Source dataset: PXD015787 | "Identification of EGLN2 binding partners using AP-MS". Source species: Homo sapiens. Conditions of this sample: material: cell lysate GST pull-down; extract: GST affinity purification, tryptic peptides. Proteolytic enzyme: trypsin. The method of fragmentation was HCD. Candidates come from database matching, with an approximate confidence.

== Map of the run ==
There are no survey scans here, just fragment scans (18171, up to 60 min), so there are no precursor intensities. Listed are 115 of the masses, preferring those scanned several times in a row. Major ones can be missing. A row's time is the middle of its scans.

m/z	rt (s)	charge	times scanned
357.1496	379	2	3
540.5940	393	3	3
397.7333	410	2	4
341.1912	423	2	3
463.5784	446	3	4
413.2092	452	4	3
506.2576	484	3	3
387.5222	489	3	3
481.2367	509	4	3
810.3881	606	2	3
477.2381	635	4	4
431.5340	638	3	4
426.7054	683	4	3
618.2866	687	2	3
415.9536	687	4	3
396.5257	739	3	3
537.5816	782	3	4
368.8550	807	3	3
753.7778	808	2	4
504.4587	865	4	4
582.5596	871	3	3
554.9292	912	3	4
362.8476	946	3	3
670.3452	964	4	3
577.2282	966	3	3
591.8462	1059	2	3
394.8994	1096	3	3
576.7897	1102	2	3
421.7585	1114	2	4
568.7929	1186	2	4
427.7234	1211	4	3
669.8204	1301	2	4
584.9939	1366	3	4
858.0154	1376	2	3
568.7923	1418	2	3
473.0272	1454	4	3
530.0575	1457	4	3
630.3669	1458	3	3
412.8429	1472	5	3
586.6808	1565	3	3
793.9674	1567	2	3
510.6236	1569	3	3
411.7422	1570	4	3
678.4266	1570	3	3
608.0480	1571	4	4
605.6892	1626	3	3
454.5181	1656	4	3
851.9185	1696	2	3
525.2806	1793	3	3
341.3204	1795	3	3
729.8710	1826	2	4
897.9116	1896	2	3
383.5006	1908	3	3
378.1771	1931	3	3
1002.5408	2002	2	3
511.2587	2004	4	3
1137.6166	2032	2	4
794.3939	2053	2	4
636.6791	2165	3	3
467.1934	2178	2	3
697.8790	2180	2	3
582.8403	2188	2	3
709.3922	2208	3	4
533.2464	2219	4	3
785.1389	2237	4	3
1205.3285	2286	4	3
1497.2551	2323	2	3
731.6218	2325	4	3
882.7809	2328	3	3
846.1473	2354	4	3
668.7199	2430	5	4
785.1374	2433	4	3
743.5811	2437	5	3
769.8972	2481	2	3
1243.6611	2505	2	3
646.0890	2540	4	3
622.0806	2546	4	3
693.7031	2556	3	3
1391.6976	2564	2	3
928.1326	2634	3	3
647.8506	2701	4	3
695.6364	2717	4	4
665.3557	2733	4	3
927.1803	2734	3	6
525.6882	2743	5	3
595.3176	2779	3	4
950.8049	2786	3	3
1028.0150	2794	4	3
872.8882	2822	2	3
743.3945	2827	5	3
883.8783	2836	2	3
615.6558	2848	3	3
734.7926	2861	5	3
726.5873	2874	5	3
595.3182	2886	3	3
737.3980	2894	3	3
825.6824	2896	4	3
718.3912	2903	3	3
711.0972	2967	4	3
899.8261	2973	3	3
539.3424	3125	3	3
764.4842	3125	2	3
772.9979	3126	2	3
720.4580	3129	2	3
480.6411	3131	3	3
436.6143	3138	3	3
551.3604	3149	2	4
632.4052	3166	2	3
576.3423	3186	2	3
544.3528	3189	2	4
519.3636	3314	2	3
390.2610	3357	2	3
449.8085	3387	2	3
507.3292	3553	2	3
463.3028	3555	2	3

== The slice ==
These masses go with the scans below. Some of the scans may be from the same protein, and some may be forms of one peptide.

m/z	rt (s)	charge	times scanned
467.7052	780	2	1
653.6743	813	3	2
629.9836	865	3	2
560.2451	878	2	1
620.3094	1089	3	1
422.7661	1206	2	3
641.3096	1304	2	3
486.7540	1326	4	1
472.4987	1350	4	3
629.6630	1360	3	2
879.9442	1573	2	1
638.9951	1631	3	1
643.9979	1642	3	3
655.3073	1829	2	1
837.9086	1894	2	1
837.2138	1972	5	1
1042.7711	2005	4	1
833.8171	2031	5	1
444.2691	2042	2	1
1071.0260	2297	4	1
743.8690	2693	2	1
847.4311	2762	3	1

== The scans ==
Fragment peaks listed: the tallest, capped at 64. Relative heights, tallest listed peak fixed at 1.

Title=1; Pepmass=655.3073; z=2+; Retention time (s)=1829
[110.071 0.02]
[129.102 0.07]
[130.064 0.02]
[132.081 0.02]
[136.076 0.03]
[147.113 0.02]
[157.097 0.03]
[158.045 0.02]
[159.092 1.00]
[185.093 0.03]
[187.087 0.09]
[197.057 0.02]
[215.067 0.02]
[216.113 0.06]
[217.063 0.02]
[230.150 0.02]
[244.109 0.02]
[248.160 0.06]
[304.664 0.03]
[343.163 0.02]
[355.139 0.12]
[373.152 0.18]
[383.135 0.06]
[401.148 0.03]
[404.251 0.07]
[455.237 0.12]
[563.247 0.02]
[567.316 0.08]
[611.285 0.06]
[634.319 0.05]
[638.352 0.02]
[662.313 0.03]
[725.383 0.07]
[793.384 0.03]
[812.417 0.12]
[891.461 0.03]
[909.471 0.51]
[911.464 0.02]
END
Peptide: (fo)-EGWPSSAYGVTK (confidence 80%)
Matched peaks: y1 +K 147.113 | y2 +T 248.160 | y4 +GV 404.251 | y5 +Y 567.316 | y6 +A 638.352 | y7 +S 725.383 | y8 +S 812.417 | y9 +P 909.471 | y9²⁺ 455.237 | b1 +(fo)-E 158.045 | b2 +G 215.067 | b3 +W 401.148 | y1-H2O 129.102 | y2-H2O 230.150 | y9-H2O 891.461 | b2-H2O 197.057 | b3-H2O 383.135 | a3 373.152 | internal-GV 157.097 | internal-PS 185.093 | internal-GW-CO 216.113 | internal-GW 244.109 | internal-PSSA 343.163 | internal-PSSAYG 563.247 | imm Y 136.076 | imm W 159.092

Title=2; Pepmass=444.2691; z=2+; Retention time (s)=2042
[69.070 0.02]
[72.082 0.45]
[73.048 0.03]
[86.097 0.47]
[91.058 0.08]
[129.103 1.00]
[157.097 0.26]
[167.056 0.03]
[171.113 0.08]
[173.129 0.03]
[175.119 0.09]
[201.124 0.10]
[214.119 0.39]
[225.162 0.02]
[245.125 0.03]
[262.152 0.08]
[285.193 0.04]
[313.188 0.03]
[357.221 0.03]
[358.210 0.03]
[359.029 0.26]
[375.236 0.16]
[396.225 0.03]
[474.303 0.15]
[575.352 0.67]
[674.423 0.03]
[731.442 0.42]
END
Peptide: (carb)-IGVTVLSR (confidence 45%) / (carb)-LGVTVLSR (confidence 45%)
Matched peaks for the leading candidate: y1 +R 175.119 | y2 +S 262.152 | y3 +L 375.236 | y4 +V 474.303 | y5 +T 575.352 | y6 +V 674.423 | y7 +G 731.442 | b1 +(carb)-I 157.097 | b2 +G 214.119 | b3 +V 313.188 | y2-NH3 245.125 | y3-H2O 357.221 | y3-NH3 358.210 | b4-H2O 396.225 | a1 129.103 | a3 285.193 | internal-VT-CO 173.129 | internal-VT 201.124 | imm V 72.082 | imm L/I 86.097

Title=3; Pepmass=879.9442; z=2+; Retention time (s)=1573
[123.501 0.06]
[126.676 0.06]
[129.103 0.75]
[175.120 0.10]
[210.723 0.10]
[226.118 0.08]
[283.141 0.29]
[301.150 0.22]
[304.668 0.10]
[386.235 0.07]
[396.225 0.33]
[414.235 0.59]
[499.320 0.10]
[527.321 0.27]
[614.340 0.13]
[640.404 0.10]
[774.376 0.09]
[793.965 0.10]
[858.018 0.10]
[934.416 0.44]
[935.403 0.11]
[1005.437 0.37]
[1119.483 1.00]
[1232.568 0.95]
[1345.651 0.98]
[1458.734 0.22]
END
Peptide: GDKILLNAC(cam)C(cam)PGWVR (confidence 99%)
Matched peaks: y1 +R 175.120 | y5 614.340 | y6 +C(cam) 774.376 | y8 +AC(cam) 1005.437 | y9 +N 1119.483 | y10 +L 1232.568 | y11 +L 1345.651 | y12 +I 1458.734 | b3 +GDK 301.150 | b4 +I 414.235 | b5 +L 527.321 | b6 +L 640.404 | b3-H2O 283.141 | b4-H2O 396.225 | a5 499.320

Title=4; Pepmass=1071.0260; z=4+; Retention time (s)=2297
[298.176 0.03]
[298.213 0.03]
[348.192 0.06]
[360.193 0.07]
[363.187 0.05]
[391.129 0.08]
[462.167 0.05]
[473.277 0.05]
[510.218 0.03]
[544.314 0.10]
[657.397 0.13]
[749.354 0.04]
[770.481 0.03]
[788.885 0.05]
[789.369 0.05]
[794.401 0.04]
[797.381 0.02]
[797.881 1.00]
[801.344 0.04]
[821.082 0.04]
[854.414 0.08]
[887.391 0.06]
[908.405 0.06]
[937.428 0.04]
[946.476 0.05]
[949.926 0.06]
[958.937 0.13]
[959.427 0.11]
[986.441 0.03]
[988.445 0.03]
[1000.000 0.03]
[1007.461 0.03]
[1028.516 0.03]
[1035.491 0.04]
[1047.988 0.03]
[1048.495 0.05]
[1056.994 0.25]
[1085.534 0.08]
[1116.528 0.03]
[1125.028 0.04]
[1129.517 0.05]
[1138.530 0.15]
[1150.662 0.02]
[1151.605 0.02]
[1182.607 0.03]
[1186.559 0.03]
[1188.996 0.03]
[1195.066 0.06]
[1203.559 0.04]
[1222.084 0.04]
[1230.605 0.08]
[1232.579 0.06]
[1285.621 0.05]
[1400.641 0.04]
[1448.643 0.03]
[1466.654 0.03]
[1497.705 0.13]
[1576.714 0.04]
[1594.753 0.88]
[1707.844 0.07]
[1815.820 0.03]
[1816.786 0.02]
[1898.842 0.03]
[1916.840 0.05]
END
Peptide: TDM(ox)AGPK(succ)ATKSPEEGAETPVYLALLPPDAEGPHGQFVSEK (confidence 25%) / TDM(ox)AGPKATK(succ)SPEEGAETPVYLALLPPDAEGPHGQFVSEK (confidence 10%)
Matched peaks for the leading candidate: y3 +SEK 363.187 | y7 794.401 | y9 +PH 1028.516 | y10 +G 1085.534 | y12 +AE 1285.621 | y13 +D 1400.641 | y14 +P 1497.705 | y14²⁺ 749.354 | y15 +P 1594.753 | y15²⁺ 797.881 | y16 +L 1707.844 | y16²⁺ 854.414 | y18²⁺ +AL 946.476 | y22²⁺ 1182.607 | b17 1816.786 | b18²⁺ +T 959.427 | b22³⁺ 797.381 | y6-H2O²⁺ 360.193 | y15-H2O 1576.714 | y15-H2O²⁺ 788.885 | y15-NH3²⁺ 789.369 | b11-H2O 1186.559 | b20-H2O²⁺ 1048.495 | b23-H2O²⁺ 1222.084 | internal-TPV 298.176 | internal-LAL 298.213 | internal-YLA 348.192 | internal-DM(ox)AG 391.129 | internal-PVYL 473.277 | internal-PPDAE 510.218 | internal-PVYLA 544.314 | internal-PVYLAL 657.397

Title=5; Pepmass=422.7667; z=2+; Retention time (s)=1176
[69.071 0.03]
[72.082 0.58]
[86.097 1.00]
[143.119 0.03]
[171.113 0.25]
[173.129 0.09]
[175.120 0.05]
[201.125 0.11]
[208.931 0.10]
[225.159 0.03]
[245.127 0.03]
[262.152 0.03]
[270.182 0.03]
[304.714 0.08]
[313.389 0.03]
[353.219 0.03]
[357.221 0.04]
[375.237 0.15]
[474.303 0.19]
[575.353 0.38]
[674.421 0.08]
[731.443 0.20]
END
Peptide: IGVTVLSR (confidence 80%) / LGVTVLSR (confidence 20%)
Matched peaks for the leading candidate: y1 +R 175.120 | y2 +S 262.152 | y3 +L 375.237 | y4 +V 474.303 | y5 +T 575.353 | y6 +V 674.421 | y7 +G 731.443 | b2 +IG 171.113 | b3 +V 270.182 | y2-NH3 245.127 | y3-H2O 357.221 | b4-H2O 353.219 | a2 143.119 | internal-VT-CO 173.129 | internal-VT 201.125 | imm V 72.082 | imm L/I 86.097

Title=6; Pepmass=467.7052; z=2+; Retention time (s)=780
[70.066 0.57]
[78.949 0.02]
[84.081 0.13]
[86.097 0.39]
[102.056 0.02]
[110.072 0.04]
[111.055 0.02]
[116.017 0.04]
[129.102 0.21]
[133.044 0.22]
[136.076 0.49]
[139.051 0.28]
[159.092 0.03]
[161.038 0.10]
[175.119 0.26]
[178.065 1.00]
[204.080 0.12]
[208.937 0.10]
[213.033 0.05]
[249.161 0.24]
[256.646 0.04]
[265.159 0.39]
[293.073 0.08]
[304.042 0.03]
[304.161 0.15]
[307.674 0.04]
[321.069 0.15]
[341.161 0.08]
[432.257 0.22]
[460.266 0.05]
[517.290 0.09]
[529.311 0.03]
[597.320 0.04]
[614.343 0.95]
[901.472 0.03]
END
Peptide: C(cam)C(cam)PGWVR (confidence 95%)
Matched peaks: y1 +R 175.119 | y3 +WV 460.266 | y4 +G 517.290 | y5 +P 614.343 | y5²⁺ 307.674 | b2 +C(cam)C(cam) 321.069 | y5-NH3 597.320 | a1 133.044 | a2 293.073 | internal-PGW 341.161 | imm P 70.066 | imm W 159.092

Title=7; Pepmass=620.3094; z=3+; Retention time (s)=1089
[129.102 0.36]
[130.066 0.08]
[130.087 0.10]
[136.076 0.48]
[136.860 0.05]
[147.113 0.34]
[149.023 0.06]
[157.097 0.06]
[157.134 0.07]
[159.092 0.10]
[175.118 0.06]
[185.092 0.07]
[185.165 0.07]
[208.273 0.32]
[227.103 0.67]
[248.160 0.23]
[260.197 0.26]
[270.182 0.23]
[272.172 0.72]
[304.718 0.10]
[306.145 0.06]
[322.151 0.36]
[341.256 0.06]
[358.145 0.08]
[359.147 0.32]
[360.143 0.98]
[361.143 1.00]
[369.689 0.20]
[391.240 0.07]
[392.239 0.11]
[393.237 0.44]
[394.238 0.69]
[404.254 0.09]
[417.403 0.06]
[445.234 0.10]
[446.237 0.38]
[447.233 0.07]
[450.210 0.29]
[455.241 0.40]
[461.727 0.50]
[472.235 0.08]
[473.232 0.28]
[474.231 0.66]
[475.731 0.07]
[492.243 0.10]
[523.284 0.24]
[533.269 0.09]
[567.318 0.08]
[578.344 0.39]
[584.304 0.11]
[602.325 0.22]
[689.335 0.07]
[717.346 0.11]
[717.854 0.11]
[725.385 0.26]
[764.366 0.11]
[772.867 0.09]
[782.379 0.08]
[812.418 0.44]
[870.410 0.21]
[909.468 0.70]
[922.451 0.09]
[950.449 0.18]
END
Peptide: (fo)-GVHQKEGWPSSAYGVTK (confidence 80%)
Matched peaks: y1 +K 147.113 | y2 +T 248.160 | y4 +GV 404.254 | y5 +Y 567.318 | y7 +SA 725.385 | y8 +S 812.418 | y9 +P 909.468 | y9²⁺ 455.241 | b2 +(fo)-GV 185.092 | b3 +H 322.151 | b4 +Q 450.210 | b7 +KEG 764.366 | b8 +W 950.449 | b8²⁺ 475.731 | y1-H2O 129.102 | y1-NH3 130.087 | y9-H2O²⁺ 446.237 | b6-H2O 689.335 | a2 157.097 | a8 922.451 | imm Y 136.076 | imm W 159.092

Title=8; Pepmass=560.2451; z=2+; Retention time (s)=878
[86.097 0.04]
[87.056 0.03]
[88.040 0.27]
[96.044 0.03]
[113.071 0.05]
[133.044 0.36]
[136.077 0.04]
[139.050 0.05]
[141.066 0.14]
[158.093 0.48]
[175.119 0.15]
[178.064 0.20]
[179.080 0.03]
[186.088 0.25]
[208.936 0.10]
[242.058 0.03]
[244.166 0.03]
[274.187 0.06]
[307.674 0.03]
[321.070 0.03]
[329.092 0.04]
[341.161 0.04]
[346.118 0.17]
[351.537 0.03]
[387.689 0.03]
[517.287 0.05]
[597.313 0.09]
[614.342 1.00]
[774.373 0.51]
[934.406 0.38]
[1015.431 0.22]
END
Relative to scan 6, this peptide measures about 185.08 Da heavier. The peaks in common include that scan's y1, y4, y5 and y5²⁺.
Peptide: NAC(cam)C(cam)PGWVR (confidence 99%)
Matched peaks: y1 +R 175.119 | y2 +V 274.187 | y4 +GW 517.287 | y5 +P 614.342 | y5²⁺ 307.674 | y6 +C(cam) 774.373 | y6²⁺ 387.689 | y7 +C(cam) 934.406 | b2 +NA 186.088 | b3 +C(cam) 346.118 | y5-NH3 597.313 | b3-NH3 329.092 | a1 87.056 | a2 158.093 | internal-C(cam)C(cam) 321.070 | internal-PGW 341.161 | imm C(cam) 133.044

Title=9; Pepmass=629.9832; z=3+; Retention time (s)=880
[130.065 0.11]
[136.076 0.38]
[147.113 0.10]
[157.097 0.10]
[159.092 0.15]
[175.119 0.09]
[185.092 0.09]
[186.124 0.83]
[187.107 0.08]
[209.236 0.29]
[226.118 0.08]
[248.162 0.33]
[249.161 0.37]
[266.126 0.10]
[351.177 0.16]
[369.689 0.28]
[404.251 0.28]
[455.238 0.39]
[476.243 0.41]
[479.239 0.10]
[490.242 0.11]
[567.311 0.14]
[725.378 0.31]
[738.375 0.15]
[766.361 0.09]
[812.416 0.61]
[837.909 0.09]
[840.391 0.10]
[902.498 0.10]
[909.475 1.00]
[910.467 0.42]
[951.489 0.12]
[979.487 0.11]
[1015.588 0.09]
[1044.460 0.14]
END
Peptide: GVH(cam)QKEGWPSSAYGVTK (confidence 35%) / (cam)-GVHQKEGWPSSAYGVTK (confidence 35%)
Matched peaks for the leading candidate: y1 +K 147.113 | y2 +T 248.162 | y4 +GV 404.251 | y5 +Y 567.311 | y7 +SA 725.378 | y8 +S 812.416 | y9 +P 909.475 | y9²⁺ 455.238 | b2 +GV 157.097 | b3 +H(cam) 351.177 | b4 +Q 479.239 | b8 979.487 | b8²⁺ 490.242 | internal-PS 185.092 | imm Y 136.076 | imm W 159.092

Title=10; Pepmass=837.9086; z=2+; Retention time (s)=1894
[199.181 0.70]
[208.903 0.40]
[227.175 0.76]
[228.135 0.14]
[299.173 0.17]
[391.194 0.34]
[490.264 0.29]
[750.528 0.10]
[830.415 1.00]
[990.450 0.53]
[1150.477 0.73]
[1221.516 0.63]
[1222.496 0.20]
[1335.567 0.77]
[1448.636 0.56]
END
Peptide: ILLNAC(cam)C(cam)PGWVRTD (confidence 99%)
Matched peaks: y3 +RTD 391.194 | y4 +V 490.264 | y7 +PGW 830.415 | y8 +C(cam) 990.450 | y9 +C(cam) 1150.477 | y10 +A 1221.516 | y11 +N 1335.567 | y12 +L 1448.636 | b2 +IL 227.175 | a2 199.181 | internal-LN 228.135 | internal-LNA 299.173

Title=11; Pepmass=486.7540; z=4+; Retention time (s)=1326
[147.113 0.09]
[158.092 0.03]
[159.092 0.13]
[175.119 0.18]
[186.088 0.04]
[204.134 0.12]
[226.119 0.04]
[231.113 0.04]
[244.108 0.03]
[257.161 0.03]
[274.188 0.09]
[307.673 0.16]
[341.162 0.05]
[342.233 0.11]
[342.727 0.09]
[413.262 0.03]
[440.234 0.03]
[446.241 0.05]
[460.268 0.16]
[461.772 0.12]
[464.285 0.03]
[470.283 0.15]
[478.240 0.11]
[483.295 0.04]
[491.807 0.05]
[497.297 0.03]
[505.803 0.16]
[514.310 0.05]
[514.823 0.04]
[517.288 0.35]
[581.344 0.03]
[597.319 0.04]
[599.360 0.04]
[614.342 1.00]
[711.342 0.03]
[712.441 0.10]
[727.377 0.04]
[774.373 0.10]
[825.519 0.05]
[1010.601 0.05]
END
Relative to scan 3, this peptide measures about 185.11 Da heavier. The peaks in common include scan 3's y1, y5 and y6. Shifted by that mass: scan 3's b5 to 712.441 (b6 here), b6 to 825.519 (b7 here).
Peptide: (cam)-KGDKILLNAC(cam)C(cam)PGWVR (confidence 60%) / K(cam)GDKILLNAC(cam)C(cam)PGWVR (confidence 10%)
Matched peaks for the leading candidate: y1 +R 175.119 | y2 +V 274.188 | y3 +W 460.268 | y4 +G 517.288 | y5 +P 614.342 | y5²⁺ 307.673 | y6 +C(cam) 774.373 | b6 712.441 | b7 +L 825.519 | b7²⁺ 413.262 | b8²⁺ +N 470.283 | b9 +A 1010.601 | b9²⁺ 505.803 | y1-NH3 158.092 | y2-NH3 257.161 | y5-NH3 597.319 | b2-NH3 226.119 | b5-H2O 581.344 | b8-NH3²⁺ 461.772 | b9-NH3²⁺ 497.297 | internal-NA 186.088 | internal-GW 244.108 | internal-PGW 341.162 | imm W 159.092

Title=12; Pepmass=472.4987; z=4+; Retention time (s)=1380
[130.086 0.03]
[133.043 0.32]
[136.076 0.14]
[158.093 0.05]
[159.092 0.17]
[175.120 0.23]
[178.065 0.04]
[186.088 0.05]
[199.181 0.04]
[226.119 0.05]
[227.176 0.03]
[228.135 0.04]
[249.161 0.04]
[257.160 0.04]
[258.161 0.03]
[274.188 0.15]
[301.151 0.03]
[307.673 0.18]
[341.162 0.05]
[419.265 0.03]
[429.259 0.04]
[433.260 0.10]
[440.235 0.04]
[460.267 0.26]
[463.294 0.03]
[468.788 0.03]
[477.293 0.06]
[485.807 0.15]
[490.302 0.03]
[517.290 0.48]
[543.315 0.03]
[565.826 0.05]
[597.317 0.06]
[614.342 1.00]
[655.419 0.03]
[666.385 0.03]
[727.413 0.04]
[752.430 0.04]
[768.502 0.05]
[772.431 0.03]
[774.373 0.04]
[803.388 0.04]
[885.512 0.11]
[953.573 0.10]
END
Relative to scan 3, the neutral mass is about 128.09 Da heavier. Recurring here: scan 3's y1, y5 and y6. Shifted by that mass: that scan's b5 to 655.419 (b6 here), b6 to 768.502 (b7 here).
Peptide: KGDKILLNAC(cam)C(cam)PGWVR (confidence 99%)
Matched peaks: y1 +R 175.120 | y2 +V 274.188 | y3 +W 460.267 | y4 +G 517.290 | y5 +P 614.342 | y5²⁺ 307.673 | y6 +C(cam) 774.373 | b3 +KGD 301.151 | b6 +KIL 655.419 | b7 +L 768.502 | b9 +NA 953.573 | b9²⁺ 477.293 | y1-NH3 158.093 | y2-NH3 257.160 | y5-NH3 597.317 | b8-NH3²⁺ 433.260 | internal-NA 186.088 | internal-IL-CO 199.181 | internal-IL 227.176 | internal-LN 228.135 | internal-PGW 341.162 | imm C(cam) 133.043 | imm W 159.092

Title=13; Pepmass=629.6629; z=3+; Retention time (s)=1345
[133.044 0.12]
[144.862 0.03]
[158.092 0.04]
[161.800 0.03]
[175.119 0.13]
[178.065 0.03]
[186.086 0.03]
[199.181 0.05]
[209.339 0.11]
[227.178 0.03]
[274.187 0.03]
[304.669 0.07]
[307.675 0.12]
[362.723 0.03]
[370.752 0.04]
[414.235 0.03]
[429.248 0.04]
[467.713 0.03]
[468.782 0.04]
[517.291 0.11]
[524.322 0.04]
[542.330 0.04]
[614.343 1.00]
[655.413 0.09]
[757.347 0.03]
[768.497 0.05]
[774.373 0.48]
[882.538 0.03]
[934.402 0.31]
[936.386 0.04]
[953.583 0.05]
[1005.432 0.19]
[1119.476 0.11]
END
Same neutral mass as scan 12, in a different charge state. Recurring here: scan 12's b7, b9, y1, y2, y4, y5, y5²⁺ and y6.
Peptide: KGDKILLNAC(cam)C(cam)PGWVR (confidence 99%)
Matched peaks: y1 +R 175.119 | y2 +V 274.187 | y4 +GW 517.291 | y5 +P 614.343 | y5²⁺ 307.675 | y6 +C(cam) 774.373 | y7 +C(cam) 934.402 | y7²⁺ 467.713 | y8 +A 1005.432 | y9 +N 1119.476 | b4 429.248 | b5 +I 542.330 | b6 +L 655.413 | b7 +L 768.497 | b8 +N 882.538 | b9 +A 953.583 | y1-NH3 158.092 | y6-NH3 757.347 | b5-H2O 524.322 | b9-NH3²⁺ 468.782 | internal-NA 186.086 | internal-IL-CO 199.181 | internal-IL 227.178 | internal-GDKI 414.235 | imm C(cam) 133.044

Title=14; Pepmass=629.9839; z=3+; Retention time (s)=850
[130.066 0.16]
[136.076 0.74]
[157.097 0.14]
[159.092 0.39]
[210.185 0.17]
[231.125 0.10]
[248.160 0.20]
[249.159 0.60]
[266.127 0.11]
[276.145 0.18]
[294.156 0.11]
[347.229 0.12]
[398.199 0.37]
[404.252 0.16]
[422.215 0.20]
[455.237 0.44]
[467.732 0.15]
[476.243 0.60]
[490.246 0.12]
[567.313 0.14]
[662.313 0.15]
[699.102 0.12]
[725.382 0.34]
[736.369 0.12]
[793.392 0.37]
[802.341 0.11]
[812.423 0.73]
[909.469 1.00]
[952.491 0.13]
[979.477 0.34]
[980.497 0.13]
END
Peptide: GVHQK(cam)EGWPSSAYGVTK (confidence 50%) / GVHQKE(cam)GWPSSAYGVTK (confidence 20%)
Matched peaks for the leading candidate: y2 +TK 248.160 | y3 +V 347.229 | y4 +G 404.252 | y5 +Y 567.313 | y7 +SA 725.382 | y8 +S 812.423 | y9 +P 909.469 | y9²⁺ 455.237 | b2 +GV 157.097 | b3 +H 294.156 | b4 +Q 422.215 | b6 +K(cam)E 736.369 | b7 +G 793.392 | b8 +W 979.477 | b8²⁺ 490.246 | y8-NH3²⁺ 398.199 | b3-H2O 276.145 | internal-HQ 266.127 | imm Y 136.076 | imm W 159.092

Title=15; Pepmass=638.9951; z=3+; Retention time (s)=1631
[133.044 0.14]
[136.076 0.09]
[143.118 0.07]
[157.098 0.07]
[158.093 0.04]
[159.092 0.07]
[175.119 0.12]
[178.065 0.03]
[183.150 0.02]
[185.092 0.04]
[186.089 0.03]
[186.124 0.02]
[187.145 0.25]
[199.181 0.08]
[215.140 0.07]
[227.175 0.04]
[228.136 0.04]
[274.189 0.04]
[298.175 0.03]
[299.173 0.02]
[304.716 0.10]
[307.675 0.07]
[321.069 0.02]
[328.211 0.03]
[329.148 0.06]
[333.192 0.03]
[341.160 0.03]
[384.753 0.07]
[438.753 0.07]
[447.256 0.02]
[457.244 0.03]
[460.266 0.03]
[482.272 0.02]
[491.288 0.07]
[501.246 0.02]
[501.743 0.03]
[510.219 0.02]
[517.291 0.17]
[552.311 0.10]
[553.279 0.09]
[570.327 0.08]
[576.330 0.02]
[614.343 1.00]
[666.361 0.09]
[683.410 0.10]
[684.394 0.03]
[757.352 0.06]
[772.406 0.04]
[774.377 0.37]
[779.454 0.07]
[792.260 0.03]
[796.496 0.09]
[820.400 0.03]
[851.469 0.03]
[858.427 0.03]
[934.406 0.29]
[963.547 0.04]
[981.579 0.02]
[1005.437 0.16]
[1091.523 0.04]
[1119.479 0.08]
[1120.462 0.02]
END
Compared with scan 13, the neutral mass is about 28.00 Da heavier. Recurring here: scan 13's y2, y4, y5, y5²⁺, y6, y7, y8 and y9. Moved by the same mass: scan 13's b4 to 457.244, b5 to 570.327, b6 to 683.410, b7 to 796.496, b9 to 981.579.
Peptide: (fo)-KGDKILLNAC(cam)C(cam)PGWVR (confidence 75%) / K(fo)GDKILLNAC(cam)C(cam)PGWVR (confidence 10%)
Matched peaks for the leading candidate: y1 +R 175.119 | y2 +V 274.189 | y3 +W 460.266 | y4 +G 517.291 | y5 +P 614.343 | y5²⁺ 307.675 | y6 +C(cam) 774.377 | y7 +C(cam) 934.406 | y8 +A 1005.437 | y9 +N 1119.479 | b1 +(fo)-K 157.098 | b3 +GD 329.148 | b4 +K 457.244 | b5 +I 570.327 | b6 +L 683.410 | b7 +L 796.496 | b9 +NA 981.579 | b9²⁺ 491.288 | y1-NH3 158.093 | y6-NH3 757.352 | b5-H2O 552.311 | b8-NH3²⁺ 447.256 | a2 186.124 | internal-NA 186.089 | internal-IL-CO 199.181 | internal-IL 227.175 | internal-LN 228.136 | internal-LNA 299.173 | internal-C(cam)C(cam) 321.069 | internal-PGW 341.160 | imm C(cam) 133.044 | imm W 159.092

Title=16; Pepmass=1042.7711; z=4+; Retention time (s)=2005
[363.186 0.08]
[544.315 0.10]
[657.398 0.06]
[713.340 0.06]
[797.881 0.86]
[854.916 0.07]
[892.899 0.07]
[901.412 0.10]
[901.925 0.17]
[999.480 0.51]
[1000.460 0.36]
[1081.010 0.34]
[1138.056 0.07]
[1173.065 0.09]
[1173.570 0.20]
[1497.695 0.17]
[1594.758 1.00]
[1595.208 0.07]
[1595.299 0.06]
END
Peptide: TDMAGPKATKSPEEGAETPVYLALLPPDAEGPHGQFVSEK at M+3 (confidence 60%)
Matched peaks: y3 +SEK 363.186 | y14 1497.695 | y15 +P 1594.758 | y15²⁺ 797.881 | b18²⁺ 901.412 | b20²⁺ +PV 999.480 | b21²⁺ +Y 1081.010 | b23²⁺ +LA 1173.065 | b14-H2O²⁺ 713.340 | b18-NH3²⁺ 892.899 | internal-PVYLA 544.315 | internal-PVYLAL 657.398 | b23²⁺ isotope 1173.570

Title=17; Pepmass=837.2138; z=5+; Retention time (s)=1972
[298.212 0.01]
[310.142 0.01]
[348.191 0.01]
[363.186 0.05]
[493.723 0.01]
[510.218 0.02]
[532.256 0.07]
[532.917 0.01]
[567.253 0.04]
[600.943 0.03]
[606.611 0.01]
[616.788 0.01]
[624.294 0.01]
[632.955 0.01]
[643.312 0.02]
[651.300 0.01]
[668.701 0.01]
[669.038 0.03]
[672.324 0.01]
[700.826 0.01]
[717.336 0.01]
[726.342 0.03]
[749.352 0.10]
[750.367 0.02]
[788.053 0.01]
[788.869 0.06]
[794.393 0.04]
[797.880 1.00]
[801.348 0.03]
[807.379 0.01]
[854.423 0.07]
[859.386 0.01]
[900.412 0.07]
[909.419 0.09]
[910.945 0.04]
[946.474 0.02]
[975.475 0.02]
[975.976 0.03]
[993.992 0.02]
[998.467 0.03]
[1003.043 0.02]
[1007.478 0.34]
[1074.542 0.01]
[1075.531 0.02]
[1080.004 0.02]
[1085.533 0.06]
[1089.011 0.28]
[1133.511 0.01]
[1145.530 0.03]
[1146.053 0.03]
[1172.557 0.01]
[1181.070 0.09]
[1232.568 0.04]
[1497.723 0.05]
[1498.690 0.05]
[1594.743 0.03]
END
Peptide: TDM(ox)AGPKATKSPEEGAETPVYLALLPPDAEGPHGQFVSEK at M+1 (confidence 85%)
Matched peaks: y3 +SEK 363.186 | y7 794.393 | y10 +GPH 1085.533 | y12²⁺ +AE 643.312 | y13²⁺ +D 700.826 | y14 +P 1497.723 | y14²⁺ 749.352 | y15 +P 1594.743 | y15²⁺ 797.880 | y15³⁺ 532.256 | y16²⁺ +L 854.423 | y18²⁺ +AL 946.474 | y19²⁺ +L 1003.043 | b7 717.336 | b18²⁺ 909.419 | b18³⁺ 606.611 | b20²⁺ +PV 1007.478 | b21²⁺ +Y 1089.011 | b21³⁺ 726.342 | b22²⁺ +L 1145.530 | b23²⁺ +A 1181.070 | y15-H2O²⁺ 788.869 | y20-H2O²⁺ 1075.531 | b15-H2O 1498.690 | b18-H2O²⁺ 900.412 | b20-H2O²⁺ 998.467 | b21-H2O²⁺ 1080.004 | b23-NH3²⁺ 1172.557 | internal-LAL 298.212 | internal-PPD 310.142 | internal-YLA 348.191 | internal-PPDAE 510.218

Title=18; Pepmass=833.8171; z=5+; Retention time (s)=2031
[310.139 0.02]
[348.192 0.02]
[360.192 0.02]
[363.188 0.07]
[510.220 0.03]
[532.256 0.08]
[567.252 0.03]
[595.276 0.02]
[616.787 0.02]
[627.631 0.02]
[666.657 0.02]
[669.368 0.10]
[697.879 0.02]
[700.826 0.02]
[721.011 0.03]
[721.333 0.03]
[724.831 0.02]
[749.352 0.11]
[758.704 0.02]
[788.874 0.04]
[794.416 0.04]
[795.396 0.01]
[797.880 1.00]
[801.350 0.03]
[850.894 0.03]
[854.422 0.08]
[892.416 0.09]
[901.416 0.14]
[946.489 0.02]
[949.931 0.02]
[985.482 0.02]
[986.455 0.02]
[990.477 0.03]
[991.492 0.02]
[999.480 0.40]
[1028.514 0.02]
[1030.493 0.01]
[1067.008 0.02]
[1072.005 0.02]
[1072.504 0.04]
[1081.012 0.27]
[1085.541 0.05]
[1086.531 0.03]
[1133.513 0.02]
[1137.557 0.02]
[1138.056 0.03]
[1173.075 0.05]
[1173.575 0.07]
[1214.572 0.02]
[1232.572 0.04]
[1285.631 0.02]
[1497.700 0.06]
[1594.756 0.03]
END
Peptide: TDMAGPKATKSPEEGAETPVYLALLPPDAEGPHGQFVSEK (confidence 90%)
Matched peaks: y3 +SEK 363.188 | y9 1028.514 | y10 +G 1085.541 | y11 +E 1214.572 | y12 +A 1285.631 | y13²⁺ +D 700.826 | y14 +P 1497.700 | y14²⁺ 749.352 | y15 +P 1594.756 | y15²⁺ 797.880 | y15³⁺ 532.256 | y16²⁺ +L 854.422 | y18²⁺ +AL 946.489 | b17²⁺ 850.894 | b18²⁺ +T 901.416 | b20²⁺ +PV 999.480 | b20³⁺ 666.657 | b21²⁺ +Y 1081.012 | b21³⁺ 721.011 | b22²⁺ +L 1137.557 | b22³⁺ 758.704 | b23²⁺ +A 1173.075 | y6-H2O²⁺ 360.192 | y15-H2O²⁺ 788.874 | b18-H2O²⁺ 892.416 | b20-H2O²⁺ 990.477 | b21-H2O²⁺ 1072.005 | b21-NH3²⁺ 1072.504 | internal-PPD 310.139 | internal-YLA 348.192 | internal-PPDAE 510.220 | b22²⁺ isotope 1138.056 | b23²⁺ isotope 1173.575

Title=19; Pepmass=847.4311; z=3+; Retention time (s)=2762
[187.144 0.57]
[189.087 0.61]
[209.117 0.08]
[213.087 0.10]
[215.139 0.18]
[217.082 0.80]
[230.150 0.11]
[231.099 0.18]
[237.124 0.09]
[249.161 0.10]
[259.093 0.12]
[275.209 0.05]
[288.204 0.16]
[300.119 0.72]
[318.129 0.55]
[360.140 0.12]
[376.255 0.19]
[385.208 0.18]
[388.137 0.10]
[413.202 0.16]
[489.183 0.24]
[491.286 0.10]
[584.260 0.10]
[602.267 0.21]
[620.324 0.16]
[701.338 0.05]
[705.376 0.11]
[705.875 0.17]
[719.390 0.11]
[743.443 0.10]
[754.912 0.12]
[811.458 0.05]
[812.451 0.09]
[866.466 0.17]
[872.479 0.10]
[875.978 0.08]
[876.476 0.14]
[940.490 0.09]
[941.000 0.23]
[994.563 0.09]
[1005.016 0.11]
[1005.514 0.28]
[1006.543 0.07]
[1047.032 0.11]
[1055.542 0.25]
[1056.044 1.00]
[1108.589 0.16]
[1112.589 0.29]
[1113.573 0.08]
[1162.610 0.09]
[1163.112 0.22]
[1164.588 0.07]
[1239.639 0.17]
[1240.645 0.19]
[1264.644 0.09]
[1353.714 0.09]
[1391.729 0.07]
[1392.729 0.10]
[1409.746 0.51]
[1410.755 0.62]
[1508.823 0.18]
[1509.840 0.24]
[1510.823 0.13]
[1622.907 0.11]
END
Peptide: SETITEEELVGLMNKFVEDTKK (confidence 99%)
Matched peaks: y2 +KK 275.209 | y3 +T 376.255 | y4 +D 491.286 | y5 +E 620.324 | y6 +V 719.390 | y7 +F 866.466 | y8 +K 994.563 | y9 +N 1108.589 | y10 +M 1239.639 | y12 +GL 1409.746 | y12²⁺ 705.376 | y13 +V 1508.823 | y13²⁺ 754.912 | y14²⁺ +L 811.458 | y15²⁺ +E 875.978 | y16²⁺ +E 940.490 | y17²⁺ +E 1005.016 | y18²⁺ +T 1055.542 | y20²⁺ +TI 1162.610 | b2 +SE 217.082 | b3 +T 318.129 | y12-H2O 1391.729 | y12-NH3 1392.729 | y18-NH3²⁺ 1047.032 | b3-H2O 300.119 | b4-H2O 413.202 | a2 189.087 | internal-TI-CO 187.144 | internal-ET-H2O 213.087 | internal-TI 215.139 | internal-TK 230.150 | internal-ET 231.099 | internal-EE 259.093 | internal-TEE 360.140 | internal-EEE 388.137 | internal-TEEE 489.183 | y12²⁺ isotope 705.875 | y15²⁺ isotope 876.476 | y20²⁺ isotope 1163.112 | y10 isotope 1240.645 | y12 isotope 1410.755

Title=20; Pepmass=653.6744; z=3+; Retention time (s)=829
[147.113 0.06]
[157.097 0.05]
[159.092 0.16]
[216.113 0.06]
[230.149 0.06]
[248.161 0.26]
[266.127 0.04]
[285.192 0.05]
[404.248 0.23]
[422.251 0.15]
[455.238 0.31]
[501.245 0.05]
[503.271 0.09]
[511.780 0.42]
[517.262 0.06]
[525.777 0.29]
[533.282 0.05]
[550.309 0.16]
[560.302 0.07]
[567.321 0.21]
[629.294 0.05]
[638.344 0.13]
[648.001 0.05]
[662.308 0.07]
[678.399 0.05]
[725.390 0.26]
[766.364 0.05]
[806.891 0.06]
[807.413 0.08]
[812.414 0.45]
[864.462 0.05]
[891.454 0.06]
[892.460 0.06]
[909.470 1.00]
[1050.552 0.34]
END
Peptide: KGVHQKEGWPSSAYGVTK (confidence 99%)
Matched peaks: y1 +K 147.113 | y2 +T 248.161 | y4 +GV 404.248 | y5 +Y 567.321 | y6 +A 638.344 | y7 +S 725.390 | y8 +S 812.414 | y9 +P 909.470 | y9²⁺ 455.238 | b3 +KGV 285.192 | b4 +H 422.251 | b5 +Q 550.309 | b6 +K 678.399 | b8 +EG 864.462 | b9 +W 1050.552 | b9²⁺ 525.777 | b15²⁺ 806.891 | y2-H2O 230.149 | y9-H2O 891.454 | b5-NH3 533.282 | b9-NH3²⁺ 517.262 | precursor-NH3³⁺ 648.001 | internal-GV 157.097 | internal-HQ 266.127 | internal-KEGW 501.245 | imm W 159.092 | y9-H2O isotope 892.460

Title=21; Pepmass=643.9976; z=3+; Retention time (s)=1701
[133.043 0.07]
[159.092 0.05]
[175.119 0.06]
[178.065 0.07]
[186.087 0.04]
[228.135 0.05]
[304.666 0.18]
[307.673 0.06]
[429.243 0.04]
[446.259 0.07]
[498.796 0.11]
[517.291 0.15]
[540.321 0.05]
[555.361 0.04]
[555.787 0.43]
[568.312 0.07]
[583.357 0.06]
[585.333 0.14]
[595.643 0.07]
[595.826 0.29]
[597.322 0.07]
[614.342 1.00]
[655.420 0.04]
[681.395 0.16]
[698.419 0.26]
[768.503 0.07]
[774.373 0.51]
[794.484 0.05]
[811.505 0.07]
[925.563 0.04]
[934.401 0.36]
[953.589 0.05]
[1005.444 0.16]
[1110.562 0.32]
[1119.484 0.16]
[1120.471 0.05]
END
Compared with scan 13, this peptide measures about 43.00 Da heavier. Shared peaks include that scan's y1, y4, y5, y5²⁺, y6, y7, y8 and y9. Shifted by that mass: scan 13's b5 to 585.333, b6 to 698.419, b7 to 811.505, b8 to 925.563.
Peptide: KGDK(carb)ILLNAC(cam)C(cam)PGWVR (confidence 50%) / (carb)-KGDKILLNAC(cam)C(cam)PGWVR (confidence 25%) / K(carb)GDKILLNAC(cam)C(cam)PGWVR (confidence 15%)
Matched peaks for the leading candidate: y1 +R 175.119 | y4 +GWV 517.291 | y5 +P 614.342 | y5²⁺ 307.673 | y6 +C(cam) 774.373 | y7 +C(cam) 934.401 | y8 +A 1005.444 | y9 +N 1119.484 | b5 585.333 | b6 +L 698.419 | b7 +L 811.505 | b8 +N 925.563 | b9²⁺ +A 498.796 | y5-NH3 597.322 | b5-NH3 568.312 | b6-NH3 681.395 | b7-NH3 794.484 | internal-NA 186.087 | internal-LN 228.135 | imm C(cam) 133.043 | imm W 159.092

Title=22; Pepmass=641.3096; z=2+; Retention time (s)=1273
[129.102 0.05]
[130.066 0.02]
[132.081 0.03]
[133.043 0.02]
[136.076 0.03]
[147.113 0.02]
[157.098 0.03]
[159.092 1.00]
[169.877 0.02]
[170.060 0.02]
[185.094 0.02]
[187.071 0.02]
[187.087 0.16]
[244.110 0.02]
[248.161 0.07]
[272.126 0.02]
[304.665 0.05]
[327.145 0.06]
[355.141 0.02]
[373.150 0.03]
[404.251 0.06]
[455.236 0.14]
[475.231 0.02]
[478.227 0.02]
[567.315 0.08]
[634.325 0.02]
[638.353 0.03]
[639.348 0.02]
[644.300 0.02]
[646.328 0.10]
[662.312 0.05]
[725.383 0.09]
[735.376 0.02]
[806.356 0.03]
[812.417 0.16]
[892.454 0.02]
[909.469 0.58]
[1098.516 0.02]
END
Relative to scan 20, this peptide measures about 677.40 Da lighter. Recurring here: scan 20's y2, y4, y5, y6, y7, y8, y9 and y9²⁺. Moved by the same mass: that scan's b8 to 187.071 (b2 here), b9 to 373.150 (b3 here).
Peptide: EGWPSSAYGVTK (confidence 99%)
Matched peaks: y1 +K 147.113 | y2 +T 248.161 | y4 +GV 404.251 | y5 +Y 567.315 | y6 +A 638.353 | y7 +S 725.383 | y8 +S 812.417 | y9 +P 909.469 | y9²⁺ 455.236 | b2 +EG 187.071 | b3 +W 373.150 | y1-H2O 129.102 | b3-H2O 355.141 | internal-GV 157.098 | internal-PS 185.094 | internal-GW 244.110 | internal-PSS 272.126 | imm Y 136.076 | imm W 159.092

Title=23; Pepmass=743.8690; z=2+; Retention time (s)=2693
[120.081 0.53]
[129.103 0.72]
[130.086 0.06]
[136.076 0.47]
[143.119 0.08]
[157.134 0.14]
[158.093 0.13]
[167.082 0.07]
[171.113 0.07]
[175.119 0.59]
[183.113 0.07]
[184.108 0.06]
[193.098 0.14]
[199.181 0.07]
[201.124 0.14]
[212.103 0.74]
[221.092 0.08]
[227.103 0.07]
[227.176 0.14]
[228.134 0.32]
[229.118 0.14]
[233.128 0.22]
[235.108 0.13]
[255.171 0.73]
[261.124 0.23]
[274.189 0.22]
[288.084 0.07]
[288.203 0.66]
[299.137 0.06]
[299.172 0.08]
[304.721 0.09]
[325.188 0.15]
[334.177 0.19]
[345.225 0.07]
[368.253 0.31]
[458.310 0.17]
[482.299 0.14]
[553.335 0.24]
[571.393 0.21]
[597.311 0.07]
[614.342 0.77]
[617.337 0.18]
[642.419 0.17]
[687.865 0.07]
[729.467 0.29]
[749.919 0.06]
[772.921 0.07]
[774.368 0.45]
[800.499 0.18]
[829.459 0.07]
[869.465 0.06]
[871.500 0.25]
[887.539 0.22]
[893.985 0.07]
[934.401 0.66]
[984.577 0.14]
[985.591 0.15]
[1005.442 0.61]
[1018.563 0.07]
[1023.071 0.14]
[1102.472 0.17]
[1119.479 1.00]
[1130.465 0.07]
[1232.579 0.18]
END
Compared with scan 3, the neutral mass is about 272.15 Da lighter. The peaks in common include scan 3's y1, y5, y6, y8, y9 and y10. Moved by the same mass: scan 3's b5 to 255.171 (b2 here), b6 to 368.253 (b3 here).
Peptide: (fo)-ILLNAC(cam)C(cam)PGWVR (confidence 90%)
Matched peaks: y1 +R 175.119 | y2 +V 274.189 | y5 +PGW 614.342 | y6 +C(cam) 774.368 | y7 +C(cam) 934.401 | y8 +A 1005.442 | y9 +N 1119.479 | y10 +L 1232.579 | b2 +(fo)-IL 255.171 | b3 +L 368.253 | b4 +N 482.299 | b5 +A 553.335 | y1-NH3 158.093 | y5-NH3 597.311 | y9-NH3 1102.472 | a2 227.176 | internal-LN 228.134 | internal-LNA 299.172

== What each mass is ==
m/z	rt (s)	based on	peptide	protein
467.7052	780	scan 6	C(cam)C(cam)PGWVR	CBR1
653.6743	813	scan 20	KGVHQKEGWPSSAYGVTK	CBR1
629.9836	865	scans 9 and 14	GVHQK(cam)EGWPSSAYGVTK (uncertain)	CBR1, if the peptide is right
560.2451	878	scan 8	NAC(cam)C(cam)PGWVR	CBR1
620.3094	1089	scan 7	(fo)-GVHQKEGWPSSAYGVTK (uncertain)	CBR1, if the peptide is right
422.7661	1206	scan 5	IGVTVLSR (I or L uncertain)	CBR1 (or a close relative)
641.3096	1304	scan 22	EGWPSSAYGVTK	CBR1
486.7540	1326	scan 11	(cam)-KGDKILLNAC(cam)C(cam)PGWVR (uncertain)	CBR1, if the peptide is right
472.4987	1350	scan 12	KGDKILLNAC(cam)C(cam)PGWVR	CBR1
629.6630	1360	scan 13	KGDKILLNAC(cam)C(cam)PGWVR	CBR1
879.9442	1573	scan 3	GDKILLNAC(cam)C(cam)PGWVR	CBR1
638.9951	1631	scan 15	(fo)-KGDKILLNAC(cam)C(cam)PGWVR (site uncertain)	CBR1
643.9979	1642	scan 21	KGDK(carb)ILLNAC(cam)C(cam)PGWVR (site uncertain)	CBR1
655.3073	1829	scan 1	(fo)-EGWPSSAYGVTK (uncertain)	CBR1, if the peptide is right
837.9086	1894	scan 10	ILLNAC(cam)C(cam)PGWVRTD	CBR1
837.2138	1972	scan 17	TDM(ox)AGPKATKSPEEGAETPVYLALLPPDAEGPHGQFVSEK at M+1	CBR1
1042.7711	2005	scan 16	TDMAGPKATKSPEEGAETPVYLALLPPDAEGPHGQFVSEK at M+3 (uncertain)	CBR1, if the peptide is right
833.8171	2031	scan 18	TDMAGPKATKSPEEGAETPVYLALLPPDAEGPHGQFVSEK	CBR1
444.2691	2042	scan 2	(carb)-IGVTVLSR (I or L uncertain)	CBR1 (or a close relative)
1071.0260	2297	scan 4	TDM(ox)AGPK(succ)ATKSPEEGAETPVYLALLPPDAEGPHGQFVSEK (only a guess)	CBR1, if the peptide is right
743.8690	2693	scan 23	(fo)-ILLNAC(cam)C(cam)PGWVR	CBR1
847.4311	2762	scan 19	SETITEEELVGLMNKFVEDTKK	CBR1

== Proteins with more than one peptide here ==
- Scans 2, 3, 5, 6, 8, 10, 12, 13, 15, 17, 18, 19, 20, 21, 22 and 23: 11 peptides of Carbonyl reductase [NADPH] 1 (CBR1, P16152). These scans cover residues 160-206 and 217-272 of its 277 residues. 1 of the peptides could also come from a close relative. Scans 1, 4, 7, 9, 11, 14 and 16 may belong here too.